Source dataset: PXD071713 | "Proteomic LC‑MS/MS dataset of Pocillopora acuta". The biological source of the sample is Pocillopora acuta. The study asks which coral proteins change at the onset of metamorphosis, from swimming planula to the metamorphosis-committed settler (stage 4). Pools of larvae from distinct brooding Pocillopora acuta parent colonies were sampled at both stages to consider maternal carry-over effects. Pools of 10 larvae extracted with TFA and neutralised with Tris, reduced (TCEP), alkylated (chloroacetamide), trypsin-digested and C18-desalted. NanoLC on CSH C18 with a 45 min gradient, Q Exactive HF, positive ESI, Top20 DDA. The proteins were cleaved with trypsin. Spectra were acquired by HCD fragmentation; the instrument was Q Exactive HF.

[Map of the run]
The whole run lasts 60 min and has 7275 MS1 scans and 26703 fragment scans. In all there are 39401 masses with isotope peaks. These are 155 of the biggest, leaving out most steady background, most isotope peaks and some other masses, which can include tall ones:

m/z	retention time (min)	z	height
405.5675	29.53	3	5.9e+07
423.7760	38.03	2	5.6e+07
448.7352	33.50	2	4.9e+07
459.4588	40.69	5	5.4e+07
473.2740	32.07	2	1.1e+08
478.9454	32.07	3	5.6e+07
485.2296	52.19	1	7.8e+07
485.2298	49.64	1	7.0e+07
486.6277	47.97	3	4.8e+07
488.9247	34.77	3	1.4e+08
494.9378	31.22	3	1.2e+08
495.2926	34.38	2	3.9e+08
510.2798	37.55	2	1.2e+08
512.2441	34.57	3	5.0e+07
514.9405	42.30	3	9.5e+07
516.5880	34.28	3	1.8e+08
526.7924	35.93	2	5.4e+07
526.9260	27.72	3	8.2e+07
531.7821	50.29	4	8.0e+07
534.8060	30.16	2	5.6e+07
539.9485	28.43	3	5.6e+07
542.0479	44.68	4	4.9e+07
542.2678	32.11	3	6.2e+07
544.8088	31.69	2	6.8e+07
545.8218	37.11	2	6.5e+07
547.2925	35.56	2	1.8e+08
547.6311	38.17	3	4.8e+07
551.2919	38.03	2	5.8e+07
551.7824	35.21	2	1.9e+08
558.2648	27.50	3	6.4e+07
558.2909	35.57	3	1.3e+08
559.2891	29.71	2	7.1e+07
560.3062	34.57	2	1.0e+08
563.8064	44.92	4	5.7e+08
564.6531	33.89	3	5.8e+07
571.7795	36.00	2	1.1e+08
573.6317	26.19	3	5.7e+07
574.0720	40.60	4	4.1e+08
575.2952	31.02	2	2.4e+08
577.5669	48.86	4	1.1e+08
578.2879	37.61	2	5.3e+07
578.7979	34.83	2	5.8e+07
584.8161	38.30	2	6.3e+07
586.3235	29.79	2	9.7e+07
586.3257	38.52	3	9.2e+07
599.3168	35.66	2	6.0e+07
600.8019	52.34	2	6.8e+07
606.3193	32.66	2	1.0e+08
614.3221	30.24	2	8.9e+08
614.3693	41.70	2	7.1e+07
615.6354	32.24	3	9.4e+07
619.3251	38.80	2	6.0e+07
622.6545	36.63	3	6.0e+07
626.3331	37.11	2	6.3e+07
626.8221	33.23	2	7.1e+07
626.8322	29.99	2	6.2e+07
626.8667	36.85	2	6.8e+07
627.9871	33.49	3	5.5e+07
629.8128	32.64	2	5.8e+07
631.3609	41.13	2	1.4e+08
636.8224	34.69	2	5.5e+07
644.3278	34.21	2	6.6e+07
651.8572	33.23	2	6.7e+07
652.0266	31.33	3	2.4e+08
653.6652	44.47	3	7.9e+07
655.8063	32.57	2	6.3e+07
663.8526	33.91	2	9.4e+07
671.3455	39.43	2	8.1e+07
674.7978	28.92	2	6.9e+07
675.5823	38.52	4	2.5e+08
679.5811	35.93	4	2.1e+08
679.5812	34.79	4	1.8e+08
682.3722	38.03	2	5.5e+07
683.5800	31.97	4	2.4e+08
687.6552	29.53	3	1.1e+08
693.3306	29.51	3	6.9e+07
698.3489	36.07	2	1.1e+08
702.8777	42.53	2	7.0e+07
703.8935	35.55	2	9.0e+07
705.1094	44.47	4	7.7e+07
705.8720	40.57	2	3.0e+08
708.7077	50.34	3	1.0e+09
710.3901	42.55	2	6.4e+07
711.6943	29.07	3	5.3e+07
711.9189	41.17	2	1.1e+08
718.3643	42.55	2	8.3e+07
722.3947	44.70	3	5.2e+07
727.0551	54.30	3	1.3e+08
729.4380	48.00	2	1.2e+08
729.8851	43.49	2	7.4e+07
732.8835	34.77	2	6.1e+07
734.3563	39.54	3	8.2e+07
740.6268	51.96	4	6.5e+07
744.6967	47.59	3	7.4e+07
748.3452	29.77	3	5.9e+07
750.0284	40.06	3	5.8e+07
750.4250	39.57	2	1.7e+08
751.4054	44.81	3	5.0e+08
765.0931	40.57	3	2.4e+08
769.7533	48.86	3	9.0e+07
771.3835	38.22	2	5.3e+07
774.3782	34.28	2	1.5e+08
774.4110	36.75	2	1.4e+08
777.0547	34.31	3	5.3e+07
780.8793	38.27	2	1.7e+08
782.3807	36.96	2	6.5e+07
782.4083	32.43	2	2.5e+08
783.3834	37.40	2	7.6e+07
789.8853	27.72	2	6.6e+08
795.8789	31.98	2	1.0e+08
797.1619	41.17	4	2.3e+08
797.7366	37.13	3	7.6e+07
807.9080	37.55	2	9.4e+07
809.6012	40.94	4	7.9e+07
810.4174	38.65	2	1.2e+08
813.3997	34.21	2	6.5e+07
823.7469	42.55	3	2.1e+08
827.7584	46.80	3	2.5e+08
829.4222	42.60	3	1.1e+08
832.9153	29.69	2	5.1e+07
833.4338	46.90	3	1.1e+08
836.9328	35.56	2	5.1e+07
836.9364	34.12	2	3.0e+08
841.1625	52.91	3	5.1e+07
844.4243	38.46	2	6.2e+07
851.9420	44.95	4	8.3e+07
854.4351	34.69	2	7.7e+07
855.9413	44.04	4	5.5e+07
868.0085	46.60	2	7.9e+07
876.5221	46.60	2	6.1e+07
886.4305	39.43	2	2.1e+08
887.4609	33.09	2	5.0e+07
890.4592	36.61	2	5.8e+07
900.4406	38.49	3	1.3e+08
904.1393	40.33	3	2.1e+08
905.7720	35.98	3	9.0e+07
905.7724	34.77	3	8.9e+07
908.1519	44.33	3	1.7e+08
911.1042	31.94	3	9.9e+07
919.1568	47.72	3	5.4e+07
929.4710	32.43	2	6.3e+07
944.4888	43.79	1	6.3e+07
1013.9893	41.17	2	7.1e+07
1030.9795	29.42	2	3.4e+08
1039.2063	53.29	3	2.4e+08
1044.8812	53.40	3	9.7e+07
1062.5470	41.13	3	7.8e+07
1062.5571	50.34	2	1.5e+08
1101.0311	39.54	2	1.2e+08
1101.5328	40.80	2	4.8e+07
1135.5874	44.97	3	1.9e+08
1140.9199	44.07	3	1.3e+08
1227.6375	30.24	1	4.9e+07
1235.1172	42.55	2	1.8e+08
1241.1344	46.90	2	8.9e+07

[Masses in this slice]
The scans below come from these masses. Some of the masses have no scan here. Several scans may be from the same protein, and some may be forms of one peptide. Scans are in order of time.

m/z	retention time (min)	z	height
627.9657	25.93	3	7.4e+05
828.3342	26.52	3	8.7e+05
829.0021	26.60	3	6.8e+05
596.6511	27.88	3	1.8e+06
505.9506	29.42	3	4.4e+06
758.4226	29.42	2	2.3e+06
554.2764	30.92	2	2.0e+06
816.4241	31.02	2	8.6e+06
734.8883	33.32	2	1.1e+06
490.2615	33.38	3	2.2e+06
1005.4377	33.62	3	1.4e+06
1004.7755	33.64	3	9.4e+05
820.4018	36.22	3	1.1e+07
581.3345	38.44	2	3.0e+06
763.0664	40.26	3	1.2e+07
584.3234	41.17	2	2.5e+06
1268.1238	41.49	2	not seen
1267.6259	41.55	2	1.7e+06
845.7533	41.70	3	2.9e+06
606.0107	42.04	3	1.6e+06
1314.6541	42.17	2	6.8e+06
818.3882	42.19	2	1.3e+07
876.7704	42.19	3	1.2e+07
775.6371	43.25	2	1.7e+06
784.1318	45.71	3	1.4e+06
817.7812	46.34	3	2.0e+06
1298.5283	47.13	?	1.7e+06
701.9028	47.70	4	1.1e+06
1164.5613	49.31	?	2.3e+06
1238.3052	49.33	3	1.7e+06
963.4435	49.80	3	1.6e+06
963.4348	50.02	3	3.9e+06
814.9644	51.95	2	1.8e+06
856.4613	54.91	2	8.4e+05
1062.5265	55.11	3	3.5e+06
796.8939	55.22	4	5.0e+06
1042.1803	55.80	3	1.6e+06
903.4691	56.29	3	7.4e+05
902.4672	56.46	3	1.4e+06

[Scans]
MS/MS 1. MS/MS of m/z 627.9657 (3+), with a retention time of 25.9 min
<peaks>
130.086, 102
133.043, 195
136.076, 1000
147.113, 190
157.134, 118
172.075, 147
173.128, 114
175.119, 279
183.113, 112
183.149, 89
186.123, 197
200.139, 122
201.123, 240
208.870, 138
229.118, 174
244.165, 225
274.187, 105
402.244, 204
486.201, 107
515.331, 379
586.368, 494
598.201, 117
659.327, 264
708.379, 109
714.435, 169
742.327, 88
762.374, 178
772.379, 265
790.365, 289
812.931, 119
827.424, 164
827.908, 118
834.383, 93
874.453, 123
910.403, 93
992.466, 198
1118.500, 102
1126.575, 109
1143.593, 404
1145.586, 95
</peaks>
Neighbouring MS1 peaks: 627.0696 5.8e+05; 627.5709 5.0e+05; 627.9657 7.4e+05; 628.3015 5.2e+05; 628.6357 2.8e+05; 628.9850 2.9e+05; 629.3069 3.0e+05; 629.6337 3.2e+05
Assignment: IDLGTTYSC(cam)VGVM(ox)QHGK
Match confidence: moderate, 75%
Also possible: anything else (very weak, 25%)
Fragment matches: 147.113 [y1+], 772.379 [y7+], 1118.500 [y10+], 742.327 [y13++], 229.118 [b2+], 130.086 [y1-NH3+], 186.123 [y2-H2O+], 708.379 [y7-CH4SO+], 201.123 [a2+], 133.043 [immonium C(cam)], 136.076 [immonium Y]

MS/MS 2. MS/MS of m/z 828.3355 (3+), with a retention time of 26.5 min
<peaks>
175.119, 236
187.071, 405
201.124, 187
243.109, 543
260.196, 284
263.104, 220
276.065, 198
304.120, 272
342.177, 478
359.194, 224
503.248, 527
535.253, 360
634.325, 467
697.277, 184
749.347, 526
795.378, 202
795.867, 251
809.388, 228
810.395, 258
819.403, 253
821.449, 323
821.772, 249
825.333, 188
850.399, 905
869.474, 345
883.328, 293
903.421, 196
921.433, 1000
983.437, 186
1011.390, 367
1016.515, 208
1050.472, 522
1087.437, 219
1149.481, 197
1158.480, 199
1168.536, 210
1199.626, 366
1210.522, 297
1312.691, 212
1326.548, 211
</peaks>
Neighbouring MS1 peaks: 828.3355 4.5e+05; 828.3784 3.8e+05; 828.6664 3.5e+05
Assignment: GEGC(cam)NEHVQFDC(cam)EATDVC(cam)DLK
Match confidence: very strong, 99%
Also possible: none in contention
Fragment matches: 260.196 [y2+], 535.253 [y4+], 634.325 [y5+], 749.347 [y6+], 850.399 [y7+], 921.433 [y8+], 1050.472 [y9+], 1210.522 [y10+], 187.071 [b2+], 883.328 [b8+], 1011.390 [b9+], 1158.480 [b10+], 903.421 [y8-H2O+], 263.104 [internal-FD], 276.065 [internal-DC(cam)]

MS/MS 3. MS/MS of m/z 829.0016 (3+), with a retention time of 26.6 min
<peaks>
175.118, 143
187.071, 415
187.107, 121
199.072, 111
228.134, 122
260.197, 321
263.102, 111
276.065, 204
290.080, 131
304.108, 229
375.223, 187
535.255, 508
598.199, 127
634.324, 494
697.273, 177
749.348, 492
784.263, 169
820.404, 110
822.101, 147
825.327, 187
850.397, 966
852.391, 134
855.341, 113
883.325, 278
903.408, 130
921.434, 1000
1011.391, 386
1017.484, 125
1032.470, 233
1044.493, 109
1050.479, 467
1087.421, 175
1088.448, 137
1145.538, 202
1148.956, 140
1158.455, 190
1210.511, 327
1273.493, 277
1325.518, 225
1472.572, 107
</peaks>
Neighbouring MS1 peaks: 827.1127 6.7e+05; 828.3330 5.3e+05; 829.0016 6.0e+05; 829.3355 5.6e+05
Assignment: GEGC(cam)NEHVQFDC(cam)EATDVC(cam)DLK at M+2
Match confidence: very strong, 99%
Also possible: none in contention
Fragment matches: 260.197 [y2+], 375.223 [y3+], 535.255 [y4+], 634.324 [y5+], 749.348 [y6+], 850.397 [y7+], 921.434 [y8+], 1050.479 [y9+], 1210.511 [y10+], 1325.518 [y11+], 1148.956 [y19++], 187.071 [b2+], 784.263 [b7+], 883.325 [b8+], 1011.391 [b9+], 1158.455 [b10+], 1273.493 [b11+], 903.408 [y8-H2O+], 1032.470 [y9-H2O+], 855.341 [a8+], 228.134 [internal-VQ], 263.102 [internal-FD], 276.065 [internal-DC(cam)], 290.080 [internal-C(cam)E]

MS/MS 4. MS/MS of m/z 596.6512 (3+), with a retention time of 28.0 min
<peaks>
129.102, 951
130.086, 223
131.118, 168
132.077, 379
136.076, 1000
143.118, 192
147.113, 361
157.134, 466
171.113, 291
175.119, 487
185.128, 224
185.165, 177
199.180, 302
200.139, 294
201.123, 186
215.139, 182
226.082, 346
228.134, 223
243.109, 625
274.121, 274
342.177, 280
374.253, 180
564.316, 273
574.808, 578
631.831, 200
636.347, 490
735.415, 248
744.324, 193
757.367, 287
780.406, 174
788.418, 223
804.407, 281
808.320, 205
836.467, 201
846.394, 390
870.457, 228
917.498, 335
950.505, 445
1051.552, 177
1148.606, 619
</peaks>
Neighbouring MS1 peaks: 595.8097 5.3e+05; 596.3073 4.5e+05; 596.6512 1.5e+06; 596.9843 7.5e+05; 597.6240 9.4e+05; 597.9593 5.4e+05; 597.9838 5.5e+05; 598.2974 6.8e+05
Assignment: NQVALNPTNTVFDAKR
Match confidence: very strong, 99%
Also possible: none in contention
Fragment matches: 175.119 [y1+], 374.253 [y3+], 636.347 [y5+], 735.415 [y6+], 836.467 [y7+], 950.505 [y8+], 1051.552 [y9+], 1148.606 [y10+], 574.808 [y10++], 631.831 [y11++], 243.109 [b2+], 342.177 [b3+], 226.082 [b2-NH3+]

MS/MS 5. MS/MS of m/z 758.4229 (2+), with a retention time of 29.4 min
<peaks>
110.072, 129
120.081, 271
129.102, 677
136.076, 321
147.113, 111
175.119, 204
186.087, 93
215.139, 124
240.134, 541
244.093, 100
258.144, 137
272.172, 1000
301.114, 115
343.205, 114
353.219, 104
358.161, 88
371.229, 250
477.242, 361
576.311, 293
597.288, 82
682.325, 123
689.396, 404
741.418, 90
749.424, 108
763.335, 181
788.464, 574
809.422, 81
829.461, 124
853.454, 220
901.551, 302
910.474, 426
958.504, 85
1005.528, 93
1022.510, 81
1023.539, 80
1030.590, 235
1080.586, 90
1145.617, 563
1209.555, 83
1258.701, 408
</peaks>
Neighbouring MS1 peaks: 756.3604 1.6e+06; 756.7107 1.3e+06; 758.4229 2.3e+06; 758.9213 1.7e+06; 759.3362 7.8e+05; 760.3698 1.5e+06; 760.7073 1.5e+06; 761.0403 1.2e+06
Assignment: EKIDEIVLVGGSTR
Match confidence: very strong, 99%
Also possible: none in contention
Fragment matches: 175.119 [y1+], 477.242 [y5+], 576.311 [y6+], 689.396 [y7+], 788.464 [y8+], 901.551 [y9+], 1030.590 [y10+], 1145.617 [y11+], 1258.701 [y12+], 258.144 [b2+], 371.229 [b3+], 240.134 [b2-H2O+], 353.219 [b3-H2O+], 597.288 [b5-H2O+], 749.424 [precursor-H2O++], 358.161 [internal-IDE]

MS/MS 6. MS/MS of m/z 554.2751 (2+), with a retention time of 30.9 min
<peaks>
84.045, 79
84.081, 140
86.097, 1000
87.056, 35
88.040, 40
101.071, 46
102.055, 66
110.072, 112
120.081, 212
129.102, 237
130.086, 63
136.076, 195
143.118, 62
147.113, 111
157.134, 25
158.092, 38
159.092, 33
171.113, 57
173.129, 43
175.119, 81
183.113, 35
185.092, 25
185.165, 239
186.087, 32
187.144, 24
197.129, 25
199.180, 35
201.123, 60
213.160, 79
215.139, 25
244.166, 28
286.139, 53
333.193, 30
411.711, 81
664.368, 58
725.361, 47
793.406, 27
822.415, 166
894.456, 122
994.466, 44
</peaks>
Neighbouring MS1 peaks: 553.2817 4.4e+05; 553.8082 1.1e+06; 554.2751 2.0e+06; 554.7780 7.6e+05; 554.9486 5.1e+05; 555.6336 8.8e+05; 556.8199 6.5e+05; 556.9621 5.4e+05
Assignment: IGDPGTSFWK
Match confidence: very strong, 99%
Also possible: none in contention
Fragment matches: 147.113 [y1+], 333.193 [y2+], 725.361 [y6+], 822.415 [y7+], 411.711 [y7++], 994.466 [y9+], 171.113 [b2+], 286.139 [b3+], 129.102 [y1-H2O+], 130.086 [y1-NH3+], 143.118 [a2+], 84.081 [immonium K-NH3], 86.097 [immonium L/I], 88.040 [immonium D], 120.081 [immonium F], 159.092 [immonium W]

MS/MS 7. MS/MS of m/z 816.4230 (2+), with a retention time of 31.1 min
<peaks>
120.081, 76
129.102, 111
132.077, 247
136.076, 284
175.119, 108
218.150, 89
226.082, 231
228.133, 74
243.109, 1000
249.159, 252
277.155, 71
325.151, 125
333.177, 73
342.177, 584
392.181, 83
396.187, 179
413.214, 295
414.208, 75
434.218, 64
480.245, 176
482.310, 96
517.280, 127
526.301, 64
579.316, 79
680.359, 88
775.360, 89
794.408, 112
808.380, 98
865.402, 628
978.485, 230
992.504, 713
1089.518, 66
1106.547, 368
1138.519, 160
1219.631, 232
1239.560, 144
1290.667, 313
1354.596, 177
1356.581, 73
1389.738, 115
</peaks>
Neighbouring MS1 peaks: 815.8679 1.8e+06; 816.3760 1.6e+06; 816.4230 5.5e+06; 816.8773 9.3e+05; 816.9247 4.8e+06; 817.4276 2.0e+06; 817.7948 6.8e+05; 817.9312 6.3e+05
Compared with scan 4, this peptide measures about 156.10 Da lighter. The peaks in common include scan 4's b2+ and b3+. Moved by the same mass: scan 4's y3+ to 218.150 (y2+ here), y5+ to 480.245 (y4+ here), y6+ to 579.316 (y5+ here), y7+ to 680.359 (y6+ here), y8+ to 794.408 (y7+ here).
Assignment: NQVALNPTNTVFDAK
Match confidence: very strong, 99%
Also possible: none in contention
Fragment matches: 218.150 [y2+], 333.177 [y3+], 480.245 [y4+], 579.316 [y5+], 680.359 [y6+], 794.408 [y7+], 992.504 [y9+], 1106.547 [y10+], 1219.631 [y11+], 1290.667 [y12+], 1389.738 [y13+], 243.109 [b2+], 342.177 [b3+], 413.214 [b4+], 526.301 [b5+], 129.102 [y1-H2O+], 1089.518 [y10-NH3+], 226.082 [b2-NH3+], 325.151 [b3-NH3+], 396.187 [b4-NH3+], 228.133 [internal-QV], 120.081 [immonium F]

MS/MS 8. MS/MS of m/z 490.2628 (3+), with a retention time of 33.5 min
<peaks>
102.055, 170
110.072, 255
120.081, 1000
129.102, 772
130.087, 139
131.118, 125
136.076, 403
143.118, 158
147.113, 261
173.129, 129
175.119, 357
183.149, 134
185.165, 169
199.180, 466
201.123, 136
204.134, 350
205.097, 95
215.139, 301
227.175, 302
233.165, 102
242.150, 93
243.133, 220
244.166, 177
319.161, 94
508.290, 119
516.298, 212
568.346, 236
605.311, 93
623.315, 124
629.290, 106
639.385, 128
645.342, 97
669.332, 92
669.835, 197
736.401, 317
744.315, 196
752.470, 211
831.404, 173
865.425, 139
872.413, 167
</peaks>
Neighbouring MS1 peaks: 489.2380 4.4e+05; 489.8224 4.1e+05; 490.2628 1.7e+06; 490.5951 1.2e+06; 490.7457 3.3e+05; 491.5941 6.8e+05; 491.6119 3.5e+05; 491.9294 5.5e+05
Assignment: IQELLKDYFDGK
Match confidence: very strong, 99%
Also possible: none in contention
Fragment matches: 147.113 [y1+], 204.134 [y2+], 319.161 [y3+], 629.290 [y5+], 744.315 [y6+], 872.413 [y7+], 242.150 [b2+], 129.102 [y1-H2O+], 130.087 [y1-NH3+], 605.311 [y10-H2O++], 669.332 [y11-H2O++], 669.835 [y11-NH3++], 102.055 [immonium E], 120.081 [immonium F], 136.076 [immonium Y]

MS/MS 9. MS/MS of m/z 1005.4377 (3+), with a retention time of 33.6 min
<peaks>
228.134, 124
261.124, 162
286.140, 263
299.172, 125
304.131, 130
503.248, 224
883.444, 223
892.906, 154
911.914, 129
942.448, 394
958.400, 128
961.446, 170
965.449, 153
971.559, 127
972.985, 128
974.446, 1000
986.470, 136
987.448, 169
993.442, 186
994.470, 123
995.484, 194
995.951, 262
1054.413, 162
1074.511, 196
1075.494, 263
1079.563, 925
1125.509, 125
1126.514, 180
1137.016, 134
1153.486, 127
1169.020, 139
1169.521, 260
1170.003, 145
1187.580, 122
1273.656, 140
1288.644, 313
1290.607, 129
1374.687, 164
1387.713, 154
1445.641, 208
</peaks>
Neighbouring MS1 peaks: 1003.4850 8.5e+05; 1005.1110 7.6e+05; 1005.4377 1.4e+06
Assignment: IGDFN(deam)ESTYYM(ox)EGDTGHPVFQTQFGR at M+1
Match confidence: weak, 60%
Also possible: IGDFNESTYYM(ox)EGDTGHPVFQTQFGR at M+2 (very weak, 30%)
Fragment matches, assuming the first: 883.444 [y7+], 1079.563 [y9+], 1273.656 [y11+], 1374.687 [y12+], 911.914 [y16++], 993.442 [y17++], 1125.509 [y19++], 1169.020 [y20++], 286.140 [b3+], 961.446 [y17-CH4SO++], 1137.016 [y20-CH4SO++], 1169.521 [y20++ M+1]

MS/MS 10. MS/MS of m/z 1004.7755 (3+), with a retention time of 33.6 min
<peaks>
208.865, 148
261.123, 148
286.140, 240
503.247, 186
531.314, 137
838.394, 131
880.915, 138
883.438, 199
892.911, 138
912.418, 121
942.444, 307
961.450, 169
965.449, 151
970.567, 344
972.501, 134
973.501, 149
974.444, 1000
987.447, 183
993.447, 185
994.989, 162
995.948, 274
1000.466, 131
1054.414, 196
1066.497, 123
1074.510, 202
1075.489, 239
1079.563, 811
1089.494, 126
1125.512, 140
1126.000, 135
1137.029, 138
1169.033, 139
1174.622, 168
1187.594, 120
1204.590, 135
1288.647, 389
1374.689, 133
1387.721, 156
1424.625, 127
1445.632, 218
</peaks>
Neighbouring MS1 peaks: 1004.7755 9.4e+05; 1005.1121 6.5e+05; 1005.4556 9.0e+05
Assignment: IGDFNESTYYM(ox)EGDTGHPVFQTQFGR
Match confidence: strong, 90%
Also possible: none in contention
Fragment matches: 883.438 [y7+], 1079.563 [y9+], 1374.689 [y12+], 838.394 [y15++], 993.447 [y17++], 1125.512 [y19++], 1169.033 [y20++], 286.140 [b3+], 961.450 [y17-CH4SO++]

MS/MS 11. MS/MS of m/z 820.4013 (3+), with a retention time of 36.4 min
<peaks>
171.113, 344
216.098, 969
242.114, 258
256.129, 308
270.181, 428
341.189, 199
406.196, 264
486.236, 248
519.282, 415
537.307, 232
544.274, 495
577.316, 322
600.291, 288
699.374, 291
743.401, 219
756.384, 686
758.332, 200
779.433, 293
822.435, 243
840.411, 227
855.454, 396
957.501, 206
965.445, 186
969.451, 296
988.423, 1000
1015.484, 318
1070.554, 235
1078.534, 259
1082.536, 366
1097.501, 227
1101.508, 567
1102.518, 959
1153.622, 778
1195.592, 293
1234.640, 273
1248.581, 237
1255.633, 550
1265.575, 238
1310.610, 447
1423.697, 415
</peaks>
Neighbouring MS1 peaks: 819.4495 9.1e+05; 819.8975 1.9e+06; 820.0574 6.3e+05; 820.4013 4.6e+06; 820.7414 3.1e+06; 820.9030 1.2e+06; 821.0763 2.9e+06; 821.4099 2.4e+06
Assignment: PGTPAIGIDLGTTYSC(cam)VGVMQHGK
Match confidence: strong, 90%
Also possible: none in contention
Fragment matches: 341.189 [y3+], 600.291 [y5+], 699.374 [y6+], 756.384 [y7+], 855.454 [y8+], 1015.484 [y9+], 1102.518 [y10+], 1265.575 [y11+], 256.129 [b3+], 537.307 [b6+], 822.435 [b9+]

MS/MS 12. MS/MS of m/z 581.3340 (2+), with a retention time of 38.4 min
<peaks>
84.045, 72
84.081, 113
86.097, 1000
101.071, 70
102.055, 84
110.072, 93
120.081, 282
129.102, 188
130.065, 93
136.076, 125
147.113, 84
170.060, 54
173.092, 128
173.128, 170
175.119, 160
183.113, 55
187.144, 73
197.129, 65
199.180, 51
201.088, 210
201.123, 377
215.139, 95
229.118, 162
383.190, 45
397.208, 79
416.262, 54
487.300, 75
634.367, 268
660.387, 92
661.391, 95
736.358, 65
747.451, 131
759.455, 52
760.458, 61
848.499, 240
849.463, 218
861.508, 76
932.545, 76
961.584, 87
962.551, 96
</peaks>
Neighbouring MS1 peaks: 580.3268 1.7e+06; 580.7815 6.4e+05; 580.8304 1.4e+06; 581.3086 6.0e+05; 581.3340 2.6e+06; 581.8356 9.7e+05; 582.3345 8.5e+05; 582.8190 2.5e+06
Assignment: AEITIFALQR
Match confidence: very strong, 99%
Also possible: none in contention
Fragment matches: 175.119 [y1+], 416.262 [y3+], 487.300 [y4+], 634.367 [y5+], 747.451 [y6+], 848.499 [y7+], 961.584 [y8+], 201.088 [b2+], 397.208 [b4-H2O+], 173.092 [a2+], 187.144 [internal-IT-CO], 197.129 [internal-IT-H2O], 215.139 [internal-IT], 84.045 [immonium E-H2O], 86.097 [immonium L/I], 101.071 [immonium Q], 102.055 [immonium E], 120.081 [immonium F]

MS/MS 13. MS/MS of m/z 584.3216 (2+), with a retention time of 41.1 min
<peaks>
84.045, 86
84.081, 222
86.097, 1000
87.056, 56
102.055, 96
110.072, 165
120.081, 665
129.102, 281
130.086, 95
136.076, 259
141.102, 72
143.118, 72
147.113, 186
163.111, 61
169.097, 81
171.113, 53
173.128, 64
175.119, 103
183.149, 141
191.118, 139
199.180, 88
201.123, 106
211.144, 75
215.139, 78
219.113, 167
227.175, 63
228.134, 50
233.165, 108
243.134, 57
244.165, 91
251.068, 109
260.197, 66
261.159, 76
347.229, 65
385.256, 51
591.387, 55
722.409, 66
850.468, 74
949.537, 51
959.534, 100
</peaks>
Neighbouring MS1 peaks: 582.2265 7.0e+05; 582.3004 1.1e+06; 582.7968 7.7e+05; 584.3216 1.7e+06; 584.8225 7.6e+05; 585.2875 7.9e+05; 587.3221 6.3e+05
Assignment: FAVQDFISIK
Match confidence: very strong, 99%
Also possible: none in contention
Fragment matches: 147.113 [y1+], 260.197 [y2+], 347.229 [y3+], 722.409 [y6+], 850.468 [y7+], 949.537 [y8+], 219.113 [b2+], 129.102 [y1-H2O+], 130.086 [y1-NH3+], 191.118 [a2+], 143.118 [internal-AV-CO], 171.113 [internal-AV], 173.128 [internal-IS-CO], 201.123 [internal-IS], 228.134 [internal-VQ], 233.165 [internal-FI-CO], 261.159 [internal-FI], 84.045 [immonium Q-NH3], 84.081 [immonium K-NH3], 86.097 [immonium L/I], 120.081 [immonium F]

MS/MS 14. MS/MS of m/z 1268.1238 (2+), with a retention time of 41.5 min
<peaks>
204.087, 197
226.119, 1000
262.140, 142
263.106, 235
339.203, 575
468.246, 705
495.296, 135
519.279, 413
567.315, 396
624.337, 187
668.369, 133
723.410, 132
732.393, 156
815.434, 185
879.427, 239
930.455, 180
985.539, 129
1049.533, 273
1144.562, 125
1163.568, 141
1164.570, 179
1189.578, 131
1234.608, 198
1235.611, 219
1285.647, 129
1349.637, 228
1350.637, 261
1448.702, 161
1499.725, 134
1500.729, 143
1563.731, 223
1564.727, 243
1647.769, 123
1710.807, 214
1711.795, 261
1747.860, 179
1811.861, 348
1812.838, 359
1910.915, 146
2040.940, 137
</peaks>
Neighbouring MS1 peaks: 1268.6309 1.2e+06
Assignment: GVPQIEVTFDVDANGIM(ox)NVSAVDK at M+1
Match confidence: very strong, 99%
Also possible: none in contention
Fragment matches: 262.140 [y2+], 519.279 [y5+], 732.393 [y7+], 879.427 [y8+], 1049.533 [y10+], 1163.568 [y11+], 1234.608 [y12+], 1349.637 [y13+], 1448.702 [y14+], 1563.731 [y15+], 1710.807 [y16+], 1811.861 [y17+], 1910.915 [y18+], 1189.578 [y22++], 495.296 [b5+], 624.337 [b6+], 723.410 [b7+], 815.434 [y8-CH4SO+], 985.539 [y10-CH4SO+], 1285.647 [y13-CH4SO+], 1747.860 [y17-CH4SO+], 339.203 [internal-PQI], 468.246 [internal-PQIE], 567.315 [internal-PQIEV], 1164.570 [y11+ M+1], 1235.611 [y12+ M+1], 1350.637 [y13+ M+1], 1564.727 [y15+ M+1]

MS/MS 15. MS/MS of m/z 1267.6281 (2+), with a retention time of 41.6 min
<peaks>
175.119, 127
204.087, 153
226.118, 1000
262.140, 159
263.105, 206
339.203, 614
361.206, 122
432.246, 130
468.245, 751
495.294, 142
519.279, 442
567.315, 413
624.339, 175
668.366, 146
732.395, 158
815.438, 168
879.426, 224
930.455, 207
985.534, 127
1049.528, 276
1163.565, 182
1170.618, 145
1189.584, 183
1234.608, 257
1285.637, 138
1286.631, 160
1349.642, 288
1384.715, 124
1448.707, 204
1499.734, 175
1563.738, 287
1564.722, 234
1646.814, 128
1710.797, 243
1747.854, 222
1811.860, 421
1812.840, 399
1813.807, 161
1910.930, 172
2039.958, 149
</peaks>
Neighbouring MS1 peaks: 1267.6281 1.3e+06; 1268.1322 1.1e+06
Assignment: GVPQIEVTFDVDANGIM(ox)NVSAVDK
Match confidence: very strong, 99%
Also possible: none in contention
Fragment matches: 262.140 [y2+], 361.206 [y3+], 432.246 [y4+], 519.279 [y5+], 732.395 [y7+], 879.426 [y8+], 1049.528 [y10+], 1163.565 [y11+], 1234.608 [y12+], 1349.642 [y13+], 1448.707 [y14+], 1563.738 [y15+], 1710.797 [y16+], 1811.860 [y17+], 1910.930 [y18+], 2039.958 [y19+], 1189.584 [y22++], 495.294 [b5+], 624.339 [b6+], 985.534 [y10-CH4SO+], 1170.618 [y12-CH4SO+], 1285.637 [y13-CH4SO+], 1384.715 [y14-CH4SO+], 1499.734 [y15-CH4SO+], 1646.814 [y16-CH4SO+], 1747.854 [y17-CH4SO+], 226.118 [internal-PQ], 263.105 [internal-FD], 339.203 [internal-PQI], 468.245 [internal-PQIE], 567.315 [internal-PQIEV], 668.366 [internal-PQIEVT], 1286.631 [y13-CH4SO+ M+1]

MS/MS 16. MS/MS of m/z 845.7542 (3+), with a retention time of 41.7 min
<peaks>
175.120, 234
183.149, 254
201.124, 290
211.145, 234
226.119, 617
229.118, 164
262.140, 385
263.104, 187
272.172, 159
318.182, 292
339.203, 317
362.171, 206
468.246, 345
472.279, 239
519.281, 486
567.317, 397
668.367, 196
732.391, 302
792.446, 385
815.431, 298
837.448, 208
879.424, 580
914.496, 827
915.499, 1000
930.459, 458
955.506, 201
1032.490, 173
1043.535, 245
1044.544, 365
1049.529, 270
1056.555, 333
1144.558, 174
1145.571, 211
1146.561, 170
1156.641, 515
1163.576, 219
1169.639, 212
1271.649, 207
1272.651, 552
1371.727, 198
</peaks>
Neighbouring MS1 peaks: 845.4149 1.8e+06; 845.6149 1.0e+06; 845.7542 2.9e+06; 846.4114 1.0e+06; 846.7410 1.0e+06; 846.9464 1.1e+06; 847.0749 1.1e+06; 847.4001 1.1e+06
Assignment: GVPQIEVTFDVDANGIM(ox)NVSAVDK at M+1
Match confidence: strong, 90%
Also possible: none in contention
Fragment matches: 262.140 [y2+], 519.281 [y5+], 732.391 [y7+], 879.424 [y8+], 1049.529 [y10+], 1163.576 [y11+], 815.431 [y8-CH4SO+], 1145.571 [y11-H2O+], 339.203 [internal-PQI], 362.171 [internal-FDV], 468.246 [internal-PQIE], 567.317 [internal-PQIEV], 668.367 [internal-PQIEVT]

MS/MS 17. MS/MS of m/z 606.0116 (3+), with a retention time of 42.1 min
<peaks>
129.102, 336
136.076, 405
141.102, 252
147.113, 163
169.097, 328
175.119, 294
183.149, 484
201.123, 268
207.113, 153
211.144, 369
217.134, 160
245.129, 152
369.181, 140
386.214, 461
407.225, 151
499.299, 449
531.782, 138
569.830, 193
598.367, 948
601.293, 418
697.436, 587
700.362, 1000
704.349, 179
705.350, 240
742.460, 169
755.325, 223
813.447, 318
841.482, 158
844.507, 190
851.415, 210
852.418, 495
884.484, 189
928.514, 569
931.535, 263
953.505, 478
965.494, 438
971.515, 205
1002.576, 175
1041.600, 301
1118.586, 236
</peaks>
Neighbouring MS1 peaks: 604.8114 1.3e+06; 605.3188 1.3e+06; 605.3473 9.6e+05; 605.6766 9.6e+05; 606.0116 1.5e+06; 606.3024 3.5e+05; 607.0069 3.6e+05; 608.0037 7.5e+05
Assignment: RITDDVIASFVVLPNR at M+1
Match confidence: very strong, 99%
Also possible: none in contention
Fragment matches: 175.119 [y1+], 386.214 [y3+], 499.299 [y4+], 598.367 [y5+], 697.436 [y6+], 844.507 [y7+], 931.535 [y8+], 1002.576 [y9+], 601.293 [b5+], 700.362 [b6+], 813.447 [b7+], 407.225 [b7++], 884.484 [b8+], 971.515 [b9+], 1118.586 [b10+], 953.505 [b9-H2O+], 183.149 [internal-LP-CO], 211.144 [internal-LP]

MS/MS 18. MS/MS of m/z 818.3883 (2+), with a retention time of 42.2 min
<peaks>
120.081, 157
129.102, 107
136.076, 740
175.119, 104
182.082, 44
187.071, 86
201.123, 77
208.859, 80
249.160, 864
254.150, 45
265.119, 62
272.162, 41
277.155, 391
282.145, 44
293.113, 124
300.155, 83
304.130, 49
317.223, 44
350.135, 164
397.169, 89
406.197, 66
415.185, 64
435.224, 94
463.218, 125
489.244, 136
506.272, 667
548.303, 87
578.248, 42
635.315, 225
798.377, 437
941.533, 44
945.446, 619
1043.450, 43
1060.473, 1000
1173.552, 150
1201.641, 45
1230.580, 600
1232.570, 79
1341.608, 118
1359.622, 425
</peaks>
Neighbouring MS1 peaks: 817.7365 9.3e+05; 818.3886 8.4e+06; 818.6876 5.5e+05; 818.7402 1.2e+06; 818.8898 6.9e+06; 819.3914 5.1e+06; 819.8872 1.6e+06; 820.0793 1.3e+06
Assignment: LYEGIDFYEPFSR
Match confidence: very strong, 99%
Also possible: none in contention
Fragment matches: 175.119 [y1+], 506.272 [y4+], 635.315 [y5+], 798.377 [y6+], 945.446 [y7+], 1060.473 [y8+], 1173.552 [y9+], 1230.580 [y10+], 1359.622 [y11+], 277.155 [b2+], 406.197 [b3+], 463.218 [b4+], 489.244 [y4-NH3+], 1043.450 [y8-NH3+], 1341.608 [y11-H2O+], 249.160 [a2+], 435.224 [a4+], 187.071 [internal-EG], 265.119 [internal-YE-CO], 282.145 [internal-EGI-H2O], 293.113 [internal-YE], 300.155 [internal-EGI], 350.135 [internal-YEG], 415.185 [internal-EGID], 120.081 [immonium F], 136.076 [immonium Y]

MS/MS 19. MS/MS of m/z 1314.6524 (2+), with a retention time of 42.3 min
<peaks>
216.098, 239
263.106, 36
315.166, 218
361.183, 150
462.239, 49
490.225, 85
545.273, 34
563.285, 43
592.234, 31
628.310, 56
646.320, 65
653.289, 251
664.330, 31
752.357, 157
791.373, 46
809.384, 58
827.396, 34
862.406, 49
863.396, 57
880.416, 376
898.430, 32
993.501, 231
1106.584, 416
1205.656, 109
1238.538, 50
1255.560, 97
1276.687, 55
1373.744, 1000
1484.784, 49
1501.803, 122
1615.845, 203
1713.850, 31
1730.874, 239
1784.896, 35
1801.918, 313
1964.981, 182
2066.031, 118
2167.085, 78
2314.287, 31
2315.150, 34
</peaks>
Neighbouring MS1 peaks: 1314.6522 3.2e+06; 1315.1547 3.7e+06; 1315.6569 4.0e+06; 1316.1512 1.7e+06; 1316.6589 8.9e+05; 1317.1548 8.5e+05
Assignment: SQVFTTYADNQPAVLIQVYEGER
Match confidence: very strong, 99%
Also possible: none in contention
Fragment matches: 361.183 [y3+], 490.225 [y4+], 653.289 [y5+], 752.357 [y6+], 880.416 [y7+], 993.501 [y8+], 1106.584 [y9+], 1205.656 [y10+], 1276.687 [y11+], 1373.744 [y12+], 1501.803 [y13+], 1615.845 [y14+], 1730.874 [y15+], 1801.918 [y16+], 1964.981 [y17+], 2066.031 [y18+], 2167.085 [y19+], 216.098 [b2+], 315.166 [b3+], 462.239 [b4+], 563.285 [b5+], 664.330 [b6+], 827.396 [b7+], 898.430 [b8+], 1255.560 [b11+], 862.406 [y7-H2O+], 863.396 [y7-NH3+], 1484.784 [y13-NH3+], 1713.850 [y15-NH3+], 1784.896 [y16-NH3+], 545.273 [b5-H2O+], 646.320 [b6-H2O+], 809.384 [b7-H2O+], 1238.538 [b11-NH3+]

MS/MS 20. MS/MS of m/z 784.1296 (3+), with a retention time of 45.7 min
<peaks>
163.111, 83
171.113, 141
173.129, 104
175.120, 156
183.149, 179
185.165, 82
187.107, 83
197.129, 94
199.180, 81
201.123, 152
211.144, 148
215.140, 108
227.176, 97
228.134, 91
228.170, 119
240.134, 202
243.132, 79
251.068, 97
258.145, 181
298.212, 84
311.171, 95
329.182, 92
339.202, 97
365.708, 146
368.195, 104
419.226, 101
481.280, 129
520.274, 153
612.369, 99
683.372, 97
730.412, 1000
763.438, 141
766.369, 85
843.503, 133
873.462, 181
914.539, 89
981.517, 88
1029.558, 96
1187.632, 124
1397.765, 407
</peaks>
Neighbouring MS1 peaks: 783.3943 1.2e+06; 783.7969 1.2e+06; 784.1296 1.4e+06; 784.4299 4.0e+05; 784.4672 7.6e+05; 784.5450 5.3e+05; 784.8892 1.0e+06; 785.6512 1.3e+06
Assignment: GLSVAALIVKPISADALPLTSGQK at M+1
Match confidence: very strong, 99%
Also possible: none in contention
Fragment matches: 419.226 [y4+], 520.274 [y5+], 730.412 [y7+], 365.708 [y7++], 843.503 [y8+], 914.539 [y9+], 1029.558 [y10+], 1187.632 [y12+], 1397.765 [y14+], 763.438 [y15++], 171.113 [b2+], 258.145 [b3+], 612.369 [b7+], 240.134 [b3-H2O+], 339.202 [b4-H2O+], 481.280 [b6-H2O+], 173.129 [internal-LS-CO], 183.149 [internal-PI-CO], 187.107 [internal-SV], 197.129 [internal-LT-H2O], 199.180 [internal-LI-CO], 201.123 [internal-LS], 211.144 [internal-PI], 215.140 [internal-LT], 227.176 [internal-LI], 228.170 [internal-VK], 298.212 [internal-ALI], 329.182 [internal-SVAA]

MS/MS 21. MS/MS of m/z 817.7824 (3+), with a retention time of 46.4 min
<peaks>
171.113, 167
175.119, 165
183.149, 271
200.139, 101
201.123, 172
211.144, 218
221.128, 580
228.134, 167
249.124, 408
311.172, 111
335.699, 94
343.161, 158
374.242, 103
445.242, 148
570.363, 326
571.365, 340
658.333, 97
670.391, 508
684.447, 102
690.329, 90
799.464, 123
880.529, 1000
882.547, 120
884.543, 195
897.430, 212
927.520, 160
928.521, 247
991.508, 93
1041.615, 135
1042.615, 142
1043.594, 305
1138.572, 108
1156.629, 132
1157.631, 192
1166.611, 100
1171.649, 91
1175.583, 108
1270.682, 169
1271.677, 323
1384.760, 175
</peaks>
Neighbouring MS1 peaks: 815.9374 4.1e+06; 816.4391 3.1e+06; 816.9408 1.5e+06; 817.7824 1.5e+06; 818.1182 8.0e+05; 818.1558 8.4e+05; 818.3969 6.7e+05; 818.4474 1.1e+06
Assignment: VAVPLAAGVDASDLQYPIPEGVLR at M+1
Match confidence: strong, 90%
Also possible: none in contention
Fragment matches: 175.119 [y1+], 670.391 [y6+], 335.699 [y6++], 880.529 [y8+], 1043.594 [y9+], 1171.649 [y10+], 171.113 [b2+], 1166.611 [b13+], 228.134 [internal-AGV], 343.161 [internal-AGVD]

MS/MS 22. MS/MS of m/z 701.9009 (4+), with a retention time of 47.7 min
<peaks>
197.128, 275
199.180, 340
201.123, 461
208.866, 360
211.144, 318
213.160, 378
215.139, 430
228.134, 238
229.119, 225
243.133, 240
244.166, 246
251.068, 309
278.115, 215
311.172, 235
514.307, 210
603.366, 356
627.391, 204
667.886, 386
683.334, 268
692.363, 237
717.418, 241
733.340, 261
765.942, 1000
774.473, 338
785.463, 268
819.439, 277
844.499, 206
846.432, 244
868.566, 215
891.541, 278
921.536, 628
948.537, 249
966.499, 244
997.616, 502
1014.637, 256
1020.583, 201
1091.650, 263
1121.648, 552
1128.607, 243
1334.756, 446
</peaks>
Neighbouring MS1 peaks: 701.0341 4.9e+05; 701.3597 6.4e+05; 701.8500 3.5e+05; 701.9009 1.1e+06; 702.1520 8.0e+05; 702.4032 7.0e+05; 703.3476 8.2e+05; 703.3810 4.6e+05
Assignment: VIFKPLVAEYNPVGGVTVFFLNRPK
Match confidence: very strong, 99%
Also possible: none in contention
Fragment matches: 244.166 [y2+], 514.307 [y4+], 627.391 [y5+], 774.473 [y6+], 921.536 [y7+], 1020.583 [y8+], 1121.648 [y9+], 1334.756 [y12+], 667.886 [y12++], 717.418 [y13++], 765.942 [y14++], 213.160 [b2+], 868.566 [b8+], 997.616 [b9+], 197.128 [internal-PV], 201.123 [internal-VT], 211.144 [internal-PL], 228.134 [internal-LN], 278.115 [internal-YN], 311.172 [internal-NPV]

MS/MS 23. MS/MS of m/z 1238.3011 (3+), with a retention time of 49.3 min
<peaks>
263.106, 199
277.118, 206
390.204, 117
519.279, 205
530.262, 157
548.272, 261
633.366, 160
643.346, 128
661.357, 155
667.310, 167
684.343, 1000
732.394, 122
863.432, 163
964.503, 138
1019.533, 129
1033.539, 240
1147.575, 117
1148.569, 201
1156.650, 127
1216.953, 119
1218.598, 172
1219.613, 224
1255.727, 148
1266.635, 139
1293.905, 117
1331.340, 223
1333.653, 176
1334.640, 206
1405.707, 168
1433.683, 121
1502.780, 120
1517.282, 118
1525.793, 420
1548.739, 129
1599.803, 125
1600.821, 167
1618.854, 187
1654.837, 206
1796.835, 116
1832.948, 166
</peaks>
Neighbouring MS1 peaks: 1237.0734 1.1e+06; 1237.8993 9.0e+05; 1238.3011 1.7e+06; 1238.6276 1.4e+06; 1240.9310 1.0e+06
Assignment: FELTGIP(ox)PAPRGVPQIEVTFDVDANGIMNVSAVDK
Match confidence: very weak, 25%
Also possible: FELTGIPP(ox)APRGVPQIEVTFDVDANGIMNVSAVDK (very weak, 25%); FELTGIPPAP(ox)RGVPQIEVTFDVDANGIMNVSAVDK (very weak, 25%); FELTGIPPAPRGVP(ox)QIEVTFDVDANGIMNVSAVDK (very weak, 15%)
Fragment matches, assuming the first: 519.279 [y5+], 732.394 [y7+], 863.432 [y8+], 1033.539 [y10+], 1147.575 [y11+], 1333.653 [y13+], 277.118 [b2+], 390.204 [b3+], 548.272 [b5+], 661.357 [b6+], 530.262 [b5-H2O+], 643.346 [b6-H2O+], 633.366 [a6+]

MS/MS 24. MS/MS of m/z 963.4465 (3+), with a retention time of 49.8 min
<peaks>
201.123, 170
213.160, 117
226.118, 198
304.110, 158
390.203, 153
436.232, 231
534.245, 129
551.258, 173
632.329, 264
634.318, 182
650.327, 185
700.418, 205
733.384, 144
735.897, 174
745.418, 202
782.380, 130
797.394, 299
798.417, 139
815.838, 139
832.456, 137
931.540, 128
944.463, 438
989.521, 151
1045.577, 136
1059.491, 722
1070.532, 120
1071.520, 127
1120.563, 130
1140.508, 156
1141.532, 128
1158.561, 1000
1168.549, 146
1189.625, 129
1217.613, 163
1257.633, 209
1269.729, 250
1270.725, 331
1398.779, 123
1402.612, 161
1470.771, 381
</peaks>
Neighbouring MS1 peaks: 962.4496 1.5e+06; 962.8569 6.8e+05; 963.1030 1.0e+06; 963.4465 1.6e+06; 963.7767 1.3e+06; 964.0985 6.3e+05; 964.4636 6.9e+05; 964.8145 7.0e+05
Assignment: STAGNTHLGGEDFDNNVVDFFVN(deam)NFR at M+1
Match confidence: weak, 50%
Also possible: anything else (weak, 50%)
Fragment matches: 436.232 [y3+], 551.258 [y4+], 650.327 [y5+], 797.394 [y6+], 944.463 [y7+], 1059.491 [y8+], 1158.561 [y9+], 1257.633 [y10+], 782.380 [b8+], 815.838 [b16++], 1141.532 [y9-NH3+]

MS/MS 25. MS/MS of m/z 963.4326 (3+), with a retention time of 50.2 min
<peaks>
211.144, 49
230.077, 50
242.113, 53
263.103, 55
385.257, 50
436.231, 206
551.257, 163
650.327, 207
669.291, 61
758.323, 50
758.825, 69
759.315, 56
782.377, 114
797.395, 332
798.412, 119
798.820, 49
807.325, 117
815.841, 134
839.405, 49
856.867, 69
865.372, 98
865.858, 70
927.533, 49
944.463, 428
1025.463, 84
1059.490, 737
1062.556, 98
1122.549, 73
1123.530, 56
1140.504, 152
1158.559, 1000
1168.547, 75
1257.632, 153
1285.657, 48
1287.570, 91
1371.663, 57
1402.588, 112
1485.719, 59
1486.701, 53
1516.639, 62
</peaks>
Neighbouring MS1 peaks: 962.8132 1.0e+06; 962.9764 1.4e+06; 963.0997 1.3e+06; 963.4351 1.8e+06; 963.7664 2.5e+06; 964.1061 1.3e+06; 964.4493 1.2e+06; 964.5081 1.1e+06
Assignment: STAGNTHLGGEDFDNNVVDFFVDNFR at M+1
Match confidence: moderate, 65%
Also possible: STAGNTHLGGEDFDNNVVDFFVN(deam)NFR at M+1 (very weak, 25%)
Fragment matches, assuming the first: 436.231 [y3+], 551.257 [y4+], 650.327 [y5+], 797.395 [y6+], 944.463 [y7+], 1059.490 [y8+], 1158.559 [y9+], 1257.632 [y10+], 1371.663 [y11+], 1485.719 [y12+], 669.291 [b7+], 782.377 [b8+], 839.405 [b9+], 1025.463 [b11+], 1140.504 [b12+], 1287.570 [b13+], 1402.588 [b14+], 1516.639 [b15+], 758.825 [b15++], 815.841 [b16++], 865.372 [b17++], 242.113 [b3-H2O+], 807.325 [b16-NH3++], 856.867 [b17-NH3++], 230.077 [internal-DN], 263.103 [internal-DF]

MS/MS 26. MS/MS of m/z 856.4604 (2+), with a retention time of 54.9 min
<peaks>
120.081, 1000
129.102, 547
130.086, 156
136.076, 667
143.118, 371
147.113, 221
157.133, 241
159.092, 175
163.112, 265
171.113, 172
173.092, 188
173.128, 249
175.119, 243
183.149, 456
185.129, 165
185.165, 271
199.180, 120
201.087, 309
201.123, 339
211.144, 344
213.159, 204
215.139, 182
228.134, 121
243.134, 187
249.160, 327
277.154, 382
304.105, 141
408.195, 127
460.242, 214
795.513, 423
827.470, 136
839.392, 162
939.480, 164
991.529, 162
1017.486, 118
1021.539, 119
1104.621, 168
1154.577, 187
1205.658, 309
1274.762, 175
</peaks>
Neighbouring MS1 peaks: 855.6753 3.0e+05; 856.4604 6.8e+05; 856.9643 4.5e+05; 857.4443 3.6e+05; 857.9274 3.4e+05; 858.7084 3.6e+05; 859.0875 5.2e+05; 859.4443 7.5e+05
Assignment: YLMVTLEELLTGTTK
Match confidence: strong, 90%
Also possible: none in contention
Fragment matches: 147.113 [y1+], 991.529 [y9+], 1104.621 [y10+], 277.154 [b2+], 408.195 [b3+], 1205.658 [b10+], 129.102 [y1-H2O+], 130.086 [y1-NH3+], 249.160 [a2+], 136.076 [immonium Y]

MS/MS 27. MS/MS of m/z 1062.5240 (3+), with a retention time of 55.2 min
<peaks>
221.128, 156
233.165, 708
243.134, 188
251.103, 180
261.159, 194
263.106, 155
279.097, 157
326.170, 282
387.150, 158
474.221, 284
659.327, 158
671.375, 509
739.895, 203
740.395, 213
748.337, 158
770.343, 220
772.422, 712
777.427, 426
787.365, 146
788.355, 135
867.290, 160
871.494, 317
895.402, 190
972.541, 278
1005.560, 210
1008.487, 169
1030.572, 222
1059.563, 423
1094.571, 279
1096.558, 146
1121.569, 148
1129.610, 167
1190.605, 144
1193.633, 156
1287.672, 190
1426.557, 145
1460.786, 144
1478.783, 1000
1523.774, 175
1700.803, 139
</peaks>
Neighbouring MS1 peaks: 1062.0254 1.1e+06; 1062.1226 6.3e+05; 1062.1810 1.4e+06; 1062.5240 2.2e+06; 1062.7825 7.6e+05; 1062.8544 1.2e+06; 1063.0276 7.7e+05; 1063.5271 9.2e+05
Assignment: EITFENAEELTEEGIPFLLLFHHPDDK at M+2
Match confidence: strong, 90%
Also possible: none in contention
Fragment matches: 474.221 [y4+], 748.337 [y6+], 895.402 [y7+], 1008.487 [y8+], 1121.569 [y9+], 1478.783 [y12+], 739.895 [y12++], 243.134 [b2+], 1460.786 [y12-H2O+], 326.170 [b3-H2O+], 787.365 [b7-H2O+], 788.355 [b7-NH3+], 740.395 [y12++ M+1]

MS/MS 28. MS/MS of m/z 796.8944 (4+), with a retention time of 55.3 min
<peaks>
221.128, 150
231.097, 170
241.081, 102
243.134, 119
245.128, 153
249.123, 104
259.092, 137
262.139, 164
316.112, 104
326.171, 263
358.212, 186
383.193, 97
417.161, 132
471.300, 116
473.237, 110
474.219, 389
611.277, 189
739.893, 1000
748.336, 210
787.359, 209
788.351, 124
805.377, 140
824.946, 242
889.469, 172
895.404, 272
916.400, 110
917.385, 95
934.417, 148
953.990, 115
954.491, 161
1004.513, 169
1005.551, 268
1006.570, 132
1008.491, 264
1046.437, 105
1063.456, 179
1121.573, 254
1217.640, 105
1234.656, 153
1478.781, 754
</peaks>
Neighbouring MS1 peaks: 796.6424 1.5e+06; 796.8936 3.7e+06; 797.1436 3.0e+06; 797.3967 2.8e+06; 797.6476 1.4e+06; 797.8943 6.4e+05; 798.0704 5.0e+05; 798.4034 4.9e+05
Assignment: EITFENAEELTEEGIPFLLLFHHPDDK at M+1
Match confidence: very strong, 99%
Also possible: none in contention
Fragment matches: 262.139 [y2+], 474.219 [y4+], 611.277 [y5+], 748.336 [y6+], 895.404 [y7+], 1008.491 [y8+], 1121.573 [y9+], 1234.656 [y10+], 1478.781 [y12+], 739.893 [y12++], 824.946 [y14++], 889.469 [y15++], 953.990 [y16++], 1004.513 [y17++], 243.134 [b2+], 805.377 [b7+], 934.417 [b8+], 1063.456 [b9+], 1217.640 [y10-NH3+], 326.171 [b3-H2O+], 473.237 [b4-H2O+], 787.359 [b7-H2O+], 788.351 [b7-NH3+], 916.400 [b8-H2O+], 917.385 [b8-NH3+], 1046.437 [b9-NH3+], 221.128 [internal-TF-CO], 231.097 [internal-TE], 241.081 [internal-EE-H2O], 245.128 [internal-PF], 249.123 [internal-TF], 259.092 [internal-EE], 316.112 [internal-EEG], 358.212 [internal-IPF], 417.161 [internal-TEEG], 471.300 [internal-IPFL], 954.491 [y16++ M+1]

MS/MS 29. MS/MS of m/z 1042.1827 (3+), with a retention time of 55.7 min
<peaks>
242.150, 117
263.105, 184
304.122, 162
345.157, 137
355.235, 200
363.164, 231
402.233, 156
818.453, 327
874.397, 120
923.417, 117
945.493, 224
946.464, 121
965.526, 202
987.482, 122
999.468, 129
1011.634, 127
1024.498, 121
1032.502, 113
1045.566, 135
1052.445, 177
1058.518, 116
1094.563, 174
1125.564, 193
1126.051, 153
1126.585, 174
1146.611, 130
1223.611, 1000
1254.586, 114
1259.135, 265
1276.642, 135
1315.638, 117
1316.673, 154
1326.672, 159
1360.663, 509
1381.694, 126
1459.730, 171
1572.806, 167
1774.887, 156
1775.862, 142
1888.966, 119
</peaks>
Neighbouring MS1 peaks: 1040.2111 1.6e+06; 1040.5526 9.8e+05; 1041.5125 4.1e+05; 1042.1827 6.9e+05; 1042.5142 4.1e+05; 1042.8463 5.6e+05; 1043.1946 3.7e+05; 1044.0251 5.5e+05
Assignment: FSQMLAPVFEQASDLVHEEFPSGVVFGR at M+1
Match confidence: strong, 90%
Also possible: none in contention
Fragment matches: 818.453 [y8+], 965.526 [y9+], 1094.563 [y10+], 1223.611 [y11+], 1360.663 [y12+], 1459.730 [y13+], 1572.806 [y14+], 1774.887 [y16+], 987.482 [y18++], 1125.564 [y20++], 1259.135 [y23++], 363.164 [b3+], 345.157 [b3-H2O+]

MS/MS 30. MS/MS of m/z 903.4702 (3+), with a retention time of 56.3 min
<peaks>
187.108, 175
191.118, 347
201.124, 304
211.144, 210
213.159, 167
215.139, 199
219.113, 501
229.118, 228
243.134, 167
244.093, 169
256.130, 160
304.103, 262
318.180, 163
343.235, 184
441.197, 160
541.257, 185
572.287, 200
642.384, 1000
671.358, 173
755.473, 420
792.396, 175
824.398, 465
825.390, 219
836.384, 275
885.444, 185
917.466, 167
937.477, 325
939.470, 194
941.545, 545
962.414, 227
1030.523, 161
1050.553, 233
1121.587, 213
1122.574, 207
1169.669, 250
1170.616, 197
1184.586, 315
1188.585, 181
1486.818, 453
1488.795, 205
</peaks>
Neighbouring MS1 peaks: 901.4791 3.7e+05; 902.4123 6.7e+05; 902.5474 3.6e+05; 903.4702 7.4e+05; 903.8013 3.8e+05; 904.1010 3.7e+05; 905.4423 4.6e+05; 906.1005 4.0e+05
Assignment: LDTEIVSTVETGYQDLWLPLEGVK at M+3
Match confidence: strong, 85%
Also possible: anything else (very weak, 15%)
Fragment matches: 642.384 [y6+], 755.473 [y7+], 941.545 [y8+], 1169.669 [y10+], 229.118 [b2+], 572.287 [b5+], 671.358 [b6+], 1188.585 [b11+], 441.197 [b4-H2O+], 201.124 [a2+]

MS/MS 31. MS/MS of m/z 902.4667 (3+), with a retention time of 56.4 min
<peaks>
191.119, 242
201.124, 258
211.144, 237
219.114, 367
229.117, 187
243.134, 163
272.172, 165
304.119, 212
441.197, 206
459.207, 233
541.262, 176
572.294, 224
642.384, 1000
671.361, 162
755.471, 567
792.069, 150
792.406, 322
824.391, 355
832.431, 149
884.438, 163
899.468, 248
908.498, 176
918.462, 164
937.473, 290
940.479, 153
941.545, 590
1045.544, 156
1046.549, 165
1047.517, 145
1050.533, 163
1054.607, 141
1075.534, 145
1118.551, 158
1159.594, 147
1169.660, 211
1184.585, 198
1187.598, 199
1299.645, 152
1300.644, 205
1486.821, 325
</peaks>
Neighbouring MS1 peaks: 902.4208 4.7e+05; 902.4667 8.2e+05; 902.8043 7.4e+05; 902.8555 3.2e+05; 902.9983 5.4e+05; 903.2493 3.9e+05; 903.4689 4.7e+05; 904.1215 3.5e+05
Assignment: LDTEIVSTVETGYQDLWLPLEGVK
Match confidence: strong, 90%
Also possible: none in contention
Fragment matches: 642.384 [y6+], 755.471 [y7+], 941.545 [y8+], 1169.660 [y10+], 229.117 [b2+], 459.207 [b4+], 572.294 [b5+], 671.361 [b6+], 441.197 [b4-H2O+], 201.124 [a2+]

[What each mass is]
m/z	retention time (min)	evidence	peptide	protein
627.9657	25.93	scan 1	IDLGTTYSC(cam)VGVM(ox)QHGK (uncertain)	Heat shock protein 70 (A0AAU9VQS2), if the peptide is right
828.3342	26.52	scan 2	GEGC(cam)NEHVQFDC(cam)EATDVC(cam)DLK	Folate receptor-like domain-containing protein (A0A3M6V422)
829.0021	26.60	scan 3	GEGC(cam)NEHVQFDC(cam)EATDVC(cam)DLK at M+2	Folate receptor-like domain-containing protein (A0A3M6V422)
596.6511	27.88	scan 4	NQVALNPTNTVFDAKR	Heat shock protein 70 (A0AAU9VQS2)
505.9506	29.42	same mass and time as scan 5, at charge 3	EKIDEIVLVGGSTR	Heat shock protein 70 (A0AAU9VQS2)
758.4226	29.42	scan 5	EKIDEIVLVGGSTR	Heat shock protein 70 (A0AAU9VQS2)
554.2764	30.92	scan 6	IGDPGTSFWK	Folate receptor-like domain-containing protein (A0A3M6V422)
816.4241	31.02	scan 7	NQVALNPTNTVFDAK	Heat shock protein 70 (A0AAU9VQS2)
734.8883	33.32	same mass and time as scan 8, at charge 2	IQELLKDYFDGK	Heat shock protein 70 (A0AAU9VQS2)
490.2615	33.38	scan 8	IQELLKDYFDGK	Heat shock protein 70 (A0AAU9VQS2)
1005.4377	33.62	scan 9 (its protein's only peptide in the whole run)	IGDFN(deam)ESTYYM(ox)EGDTGHPVFQTQFGR at M+1 (uncertain)	CN hydrolase domain-containing protein (A0A3M6T8J1) (rests on one peptide)
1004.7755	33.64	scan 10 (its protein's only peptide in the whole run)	IGDFNESTYYM(ox)EGDTGHPVFQTQFGR	CN hydrolase domain-containing protein (A0A3M6T8J1) (rests on one peptide)
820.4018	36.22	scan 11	PGTPAIGIDLGTTYSC(cam)VGVMQHGK	Heat shock protein 70 (A0AAU9VQS2)
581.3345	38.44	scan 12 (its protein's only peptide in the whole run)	AEITIFALQR	Ig-like domain-containing protein (A0A3M6V072) (rests on one peptide)
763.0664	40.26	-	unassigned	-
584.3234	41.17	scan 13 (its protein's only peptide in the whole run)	FAVQDFISIK	mRNA m(6)A methyltransferase (A0AAU9W3K5) (rests on one peptide)
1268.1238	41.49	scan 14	GVPQIEVTFDVDANGIM(ox)NVSAVDK at M+1	Heat shock protein 70 (A0AAU9VQS2)
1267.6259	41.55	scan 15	GVPQIEVTFDVDANGIM(ox)NVSAVDK	Heat shock protein 70 (A0AAU9VQS2)
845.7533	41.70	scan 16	GVPQIEVTFDVDANGIM(ox)NVSAVDK at M+1	Heat shock protein 70 (A0AAU9VQS2)
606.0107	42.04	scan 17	RITDDVIASFVVLPNR at M+1	Uncharacterized protein (A0A3M6TXD9)
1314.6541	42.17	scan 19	SQVFTTYADNQPAVLIQVYEGER	Heat shock protein 70 (A0AAU9VQS2)
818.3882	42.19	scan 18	LYEGIDFYEPFSR	Heat shock protein 70 (A0AAU9VQS2)
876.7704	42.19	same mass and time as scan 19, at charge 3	SQVFTTYADNQPAVLIQVYEGER	Heat shock protein 70 (A0AAU9VQS2)
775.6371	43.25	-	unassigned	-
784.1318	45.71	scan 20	GLSVAALIVKPISADALPLTSGQK at M+1	Uncharacterized protein (A0A3M6TXD9)
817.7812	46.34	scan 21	VAVPLAAGVDASDLQYPIPEGVLR at M+1	Uncharacterized protein (A0A3M6TXD9)
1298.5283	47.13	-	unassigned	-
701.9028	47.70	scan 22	VIFKPLVAEYNPVGGVTVFFLNRPK	Uncharacterized protein (A0A3M6TXD9)
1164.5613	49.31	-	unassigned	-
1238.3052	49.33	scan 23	FELTGIP(ox)PAPRGVPQIEVTFDVDANGIMNVSAVDK (site uncertain)	Heat shock protein 70 (A0AAU9VQS2)
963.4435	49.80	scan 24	STAGNTHLGGEDFDNNVVDFFVN(deam)NFR at M+1 (uncertain)	a variant or close relative of Heat shock protein 70 (A0AAU9VQS2), if the peptide is right
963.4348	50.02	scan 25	STAGNTHLGGEDFDNNVVDFFVDNFR at M+1 (uncertain)	-
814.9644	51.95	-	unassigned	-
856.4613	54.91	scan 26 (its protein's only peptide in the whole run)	YLMVTLEELLTGTTK	J domain-containing protein (A0A3M6ULM2) (rests on one peptide)
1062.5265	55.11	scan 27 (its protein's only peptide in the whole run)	EITFENAEELTEEGIPFLLLFHHPDDK at M+2	Thioredoxin domain-containing protein (A0AAU9X2V0) (rests on one peptide)
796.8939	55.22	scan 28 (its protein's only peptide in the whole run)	EITFENAEELTEEGIPFLLLFHHPDDK at M+1	Thioredoxin domain-containing protein (A0AAU9X2V0) (rests on one peptide)
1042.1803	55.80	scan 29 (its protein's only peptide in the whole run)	FSQMLAPVFEQASDLVHEEFPSGVVFGR at M+1	Thioredoxin domain-containing protein (A0AAU9X2V0) (rests on one peptide)
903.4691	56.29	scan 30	LDTEIVSTVETGYQDLWLPLEGVK at M+3	a variant or close relative of Uncharacterized protein (A0A3M6TXD9)
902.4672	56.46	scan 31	LDTEIVSTVETGYQDLWLPLEGVK	a variant or close relative of Uncharacterized protein (A0A3M6TXD9)

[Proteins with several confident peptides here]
- Scans 2, 3 and 6: 2 peptides of Folate receptor-like domain-containing protein (pdam_00014530, A0A3M6V422, Pocillopora damicornis). These scans cover residues 49-58 and 102-122 of its 173 residues.
- Scans 4, 5, 7, 8, 11, 14, 15, 16, 18, 19 and 23: 9 peptides of Heat shock protein 70 (PMEA_00010932, A0AAU9VQS2, Pocillopora meandrina). These scans cover residues 2-25, 57-72, 289-301, 331-344, 348-359, 427-449 and 461-495 of its 656 residues. Scans 1 and 24 may belong here too.
- Scans 17, 20, 21, 22, 30 and 31: 5 peptides of Uncharacterized protein (pdam_00024017, A0A3M6TXD9, Pocillopora damicornis) or of its close relatives.
- Scans 27, 28 and 29: 2 peptides of Thioredoxin domain-containing protein (PMEA_00015454, A0AAU9X2V0, Pocillopora meandrina). These scans cover residues 56-83 and 241-267 of its 436 residues.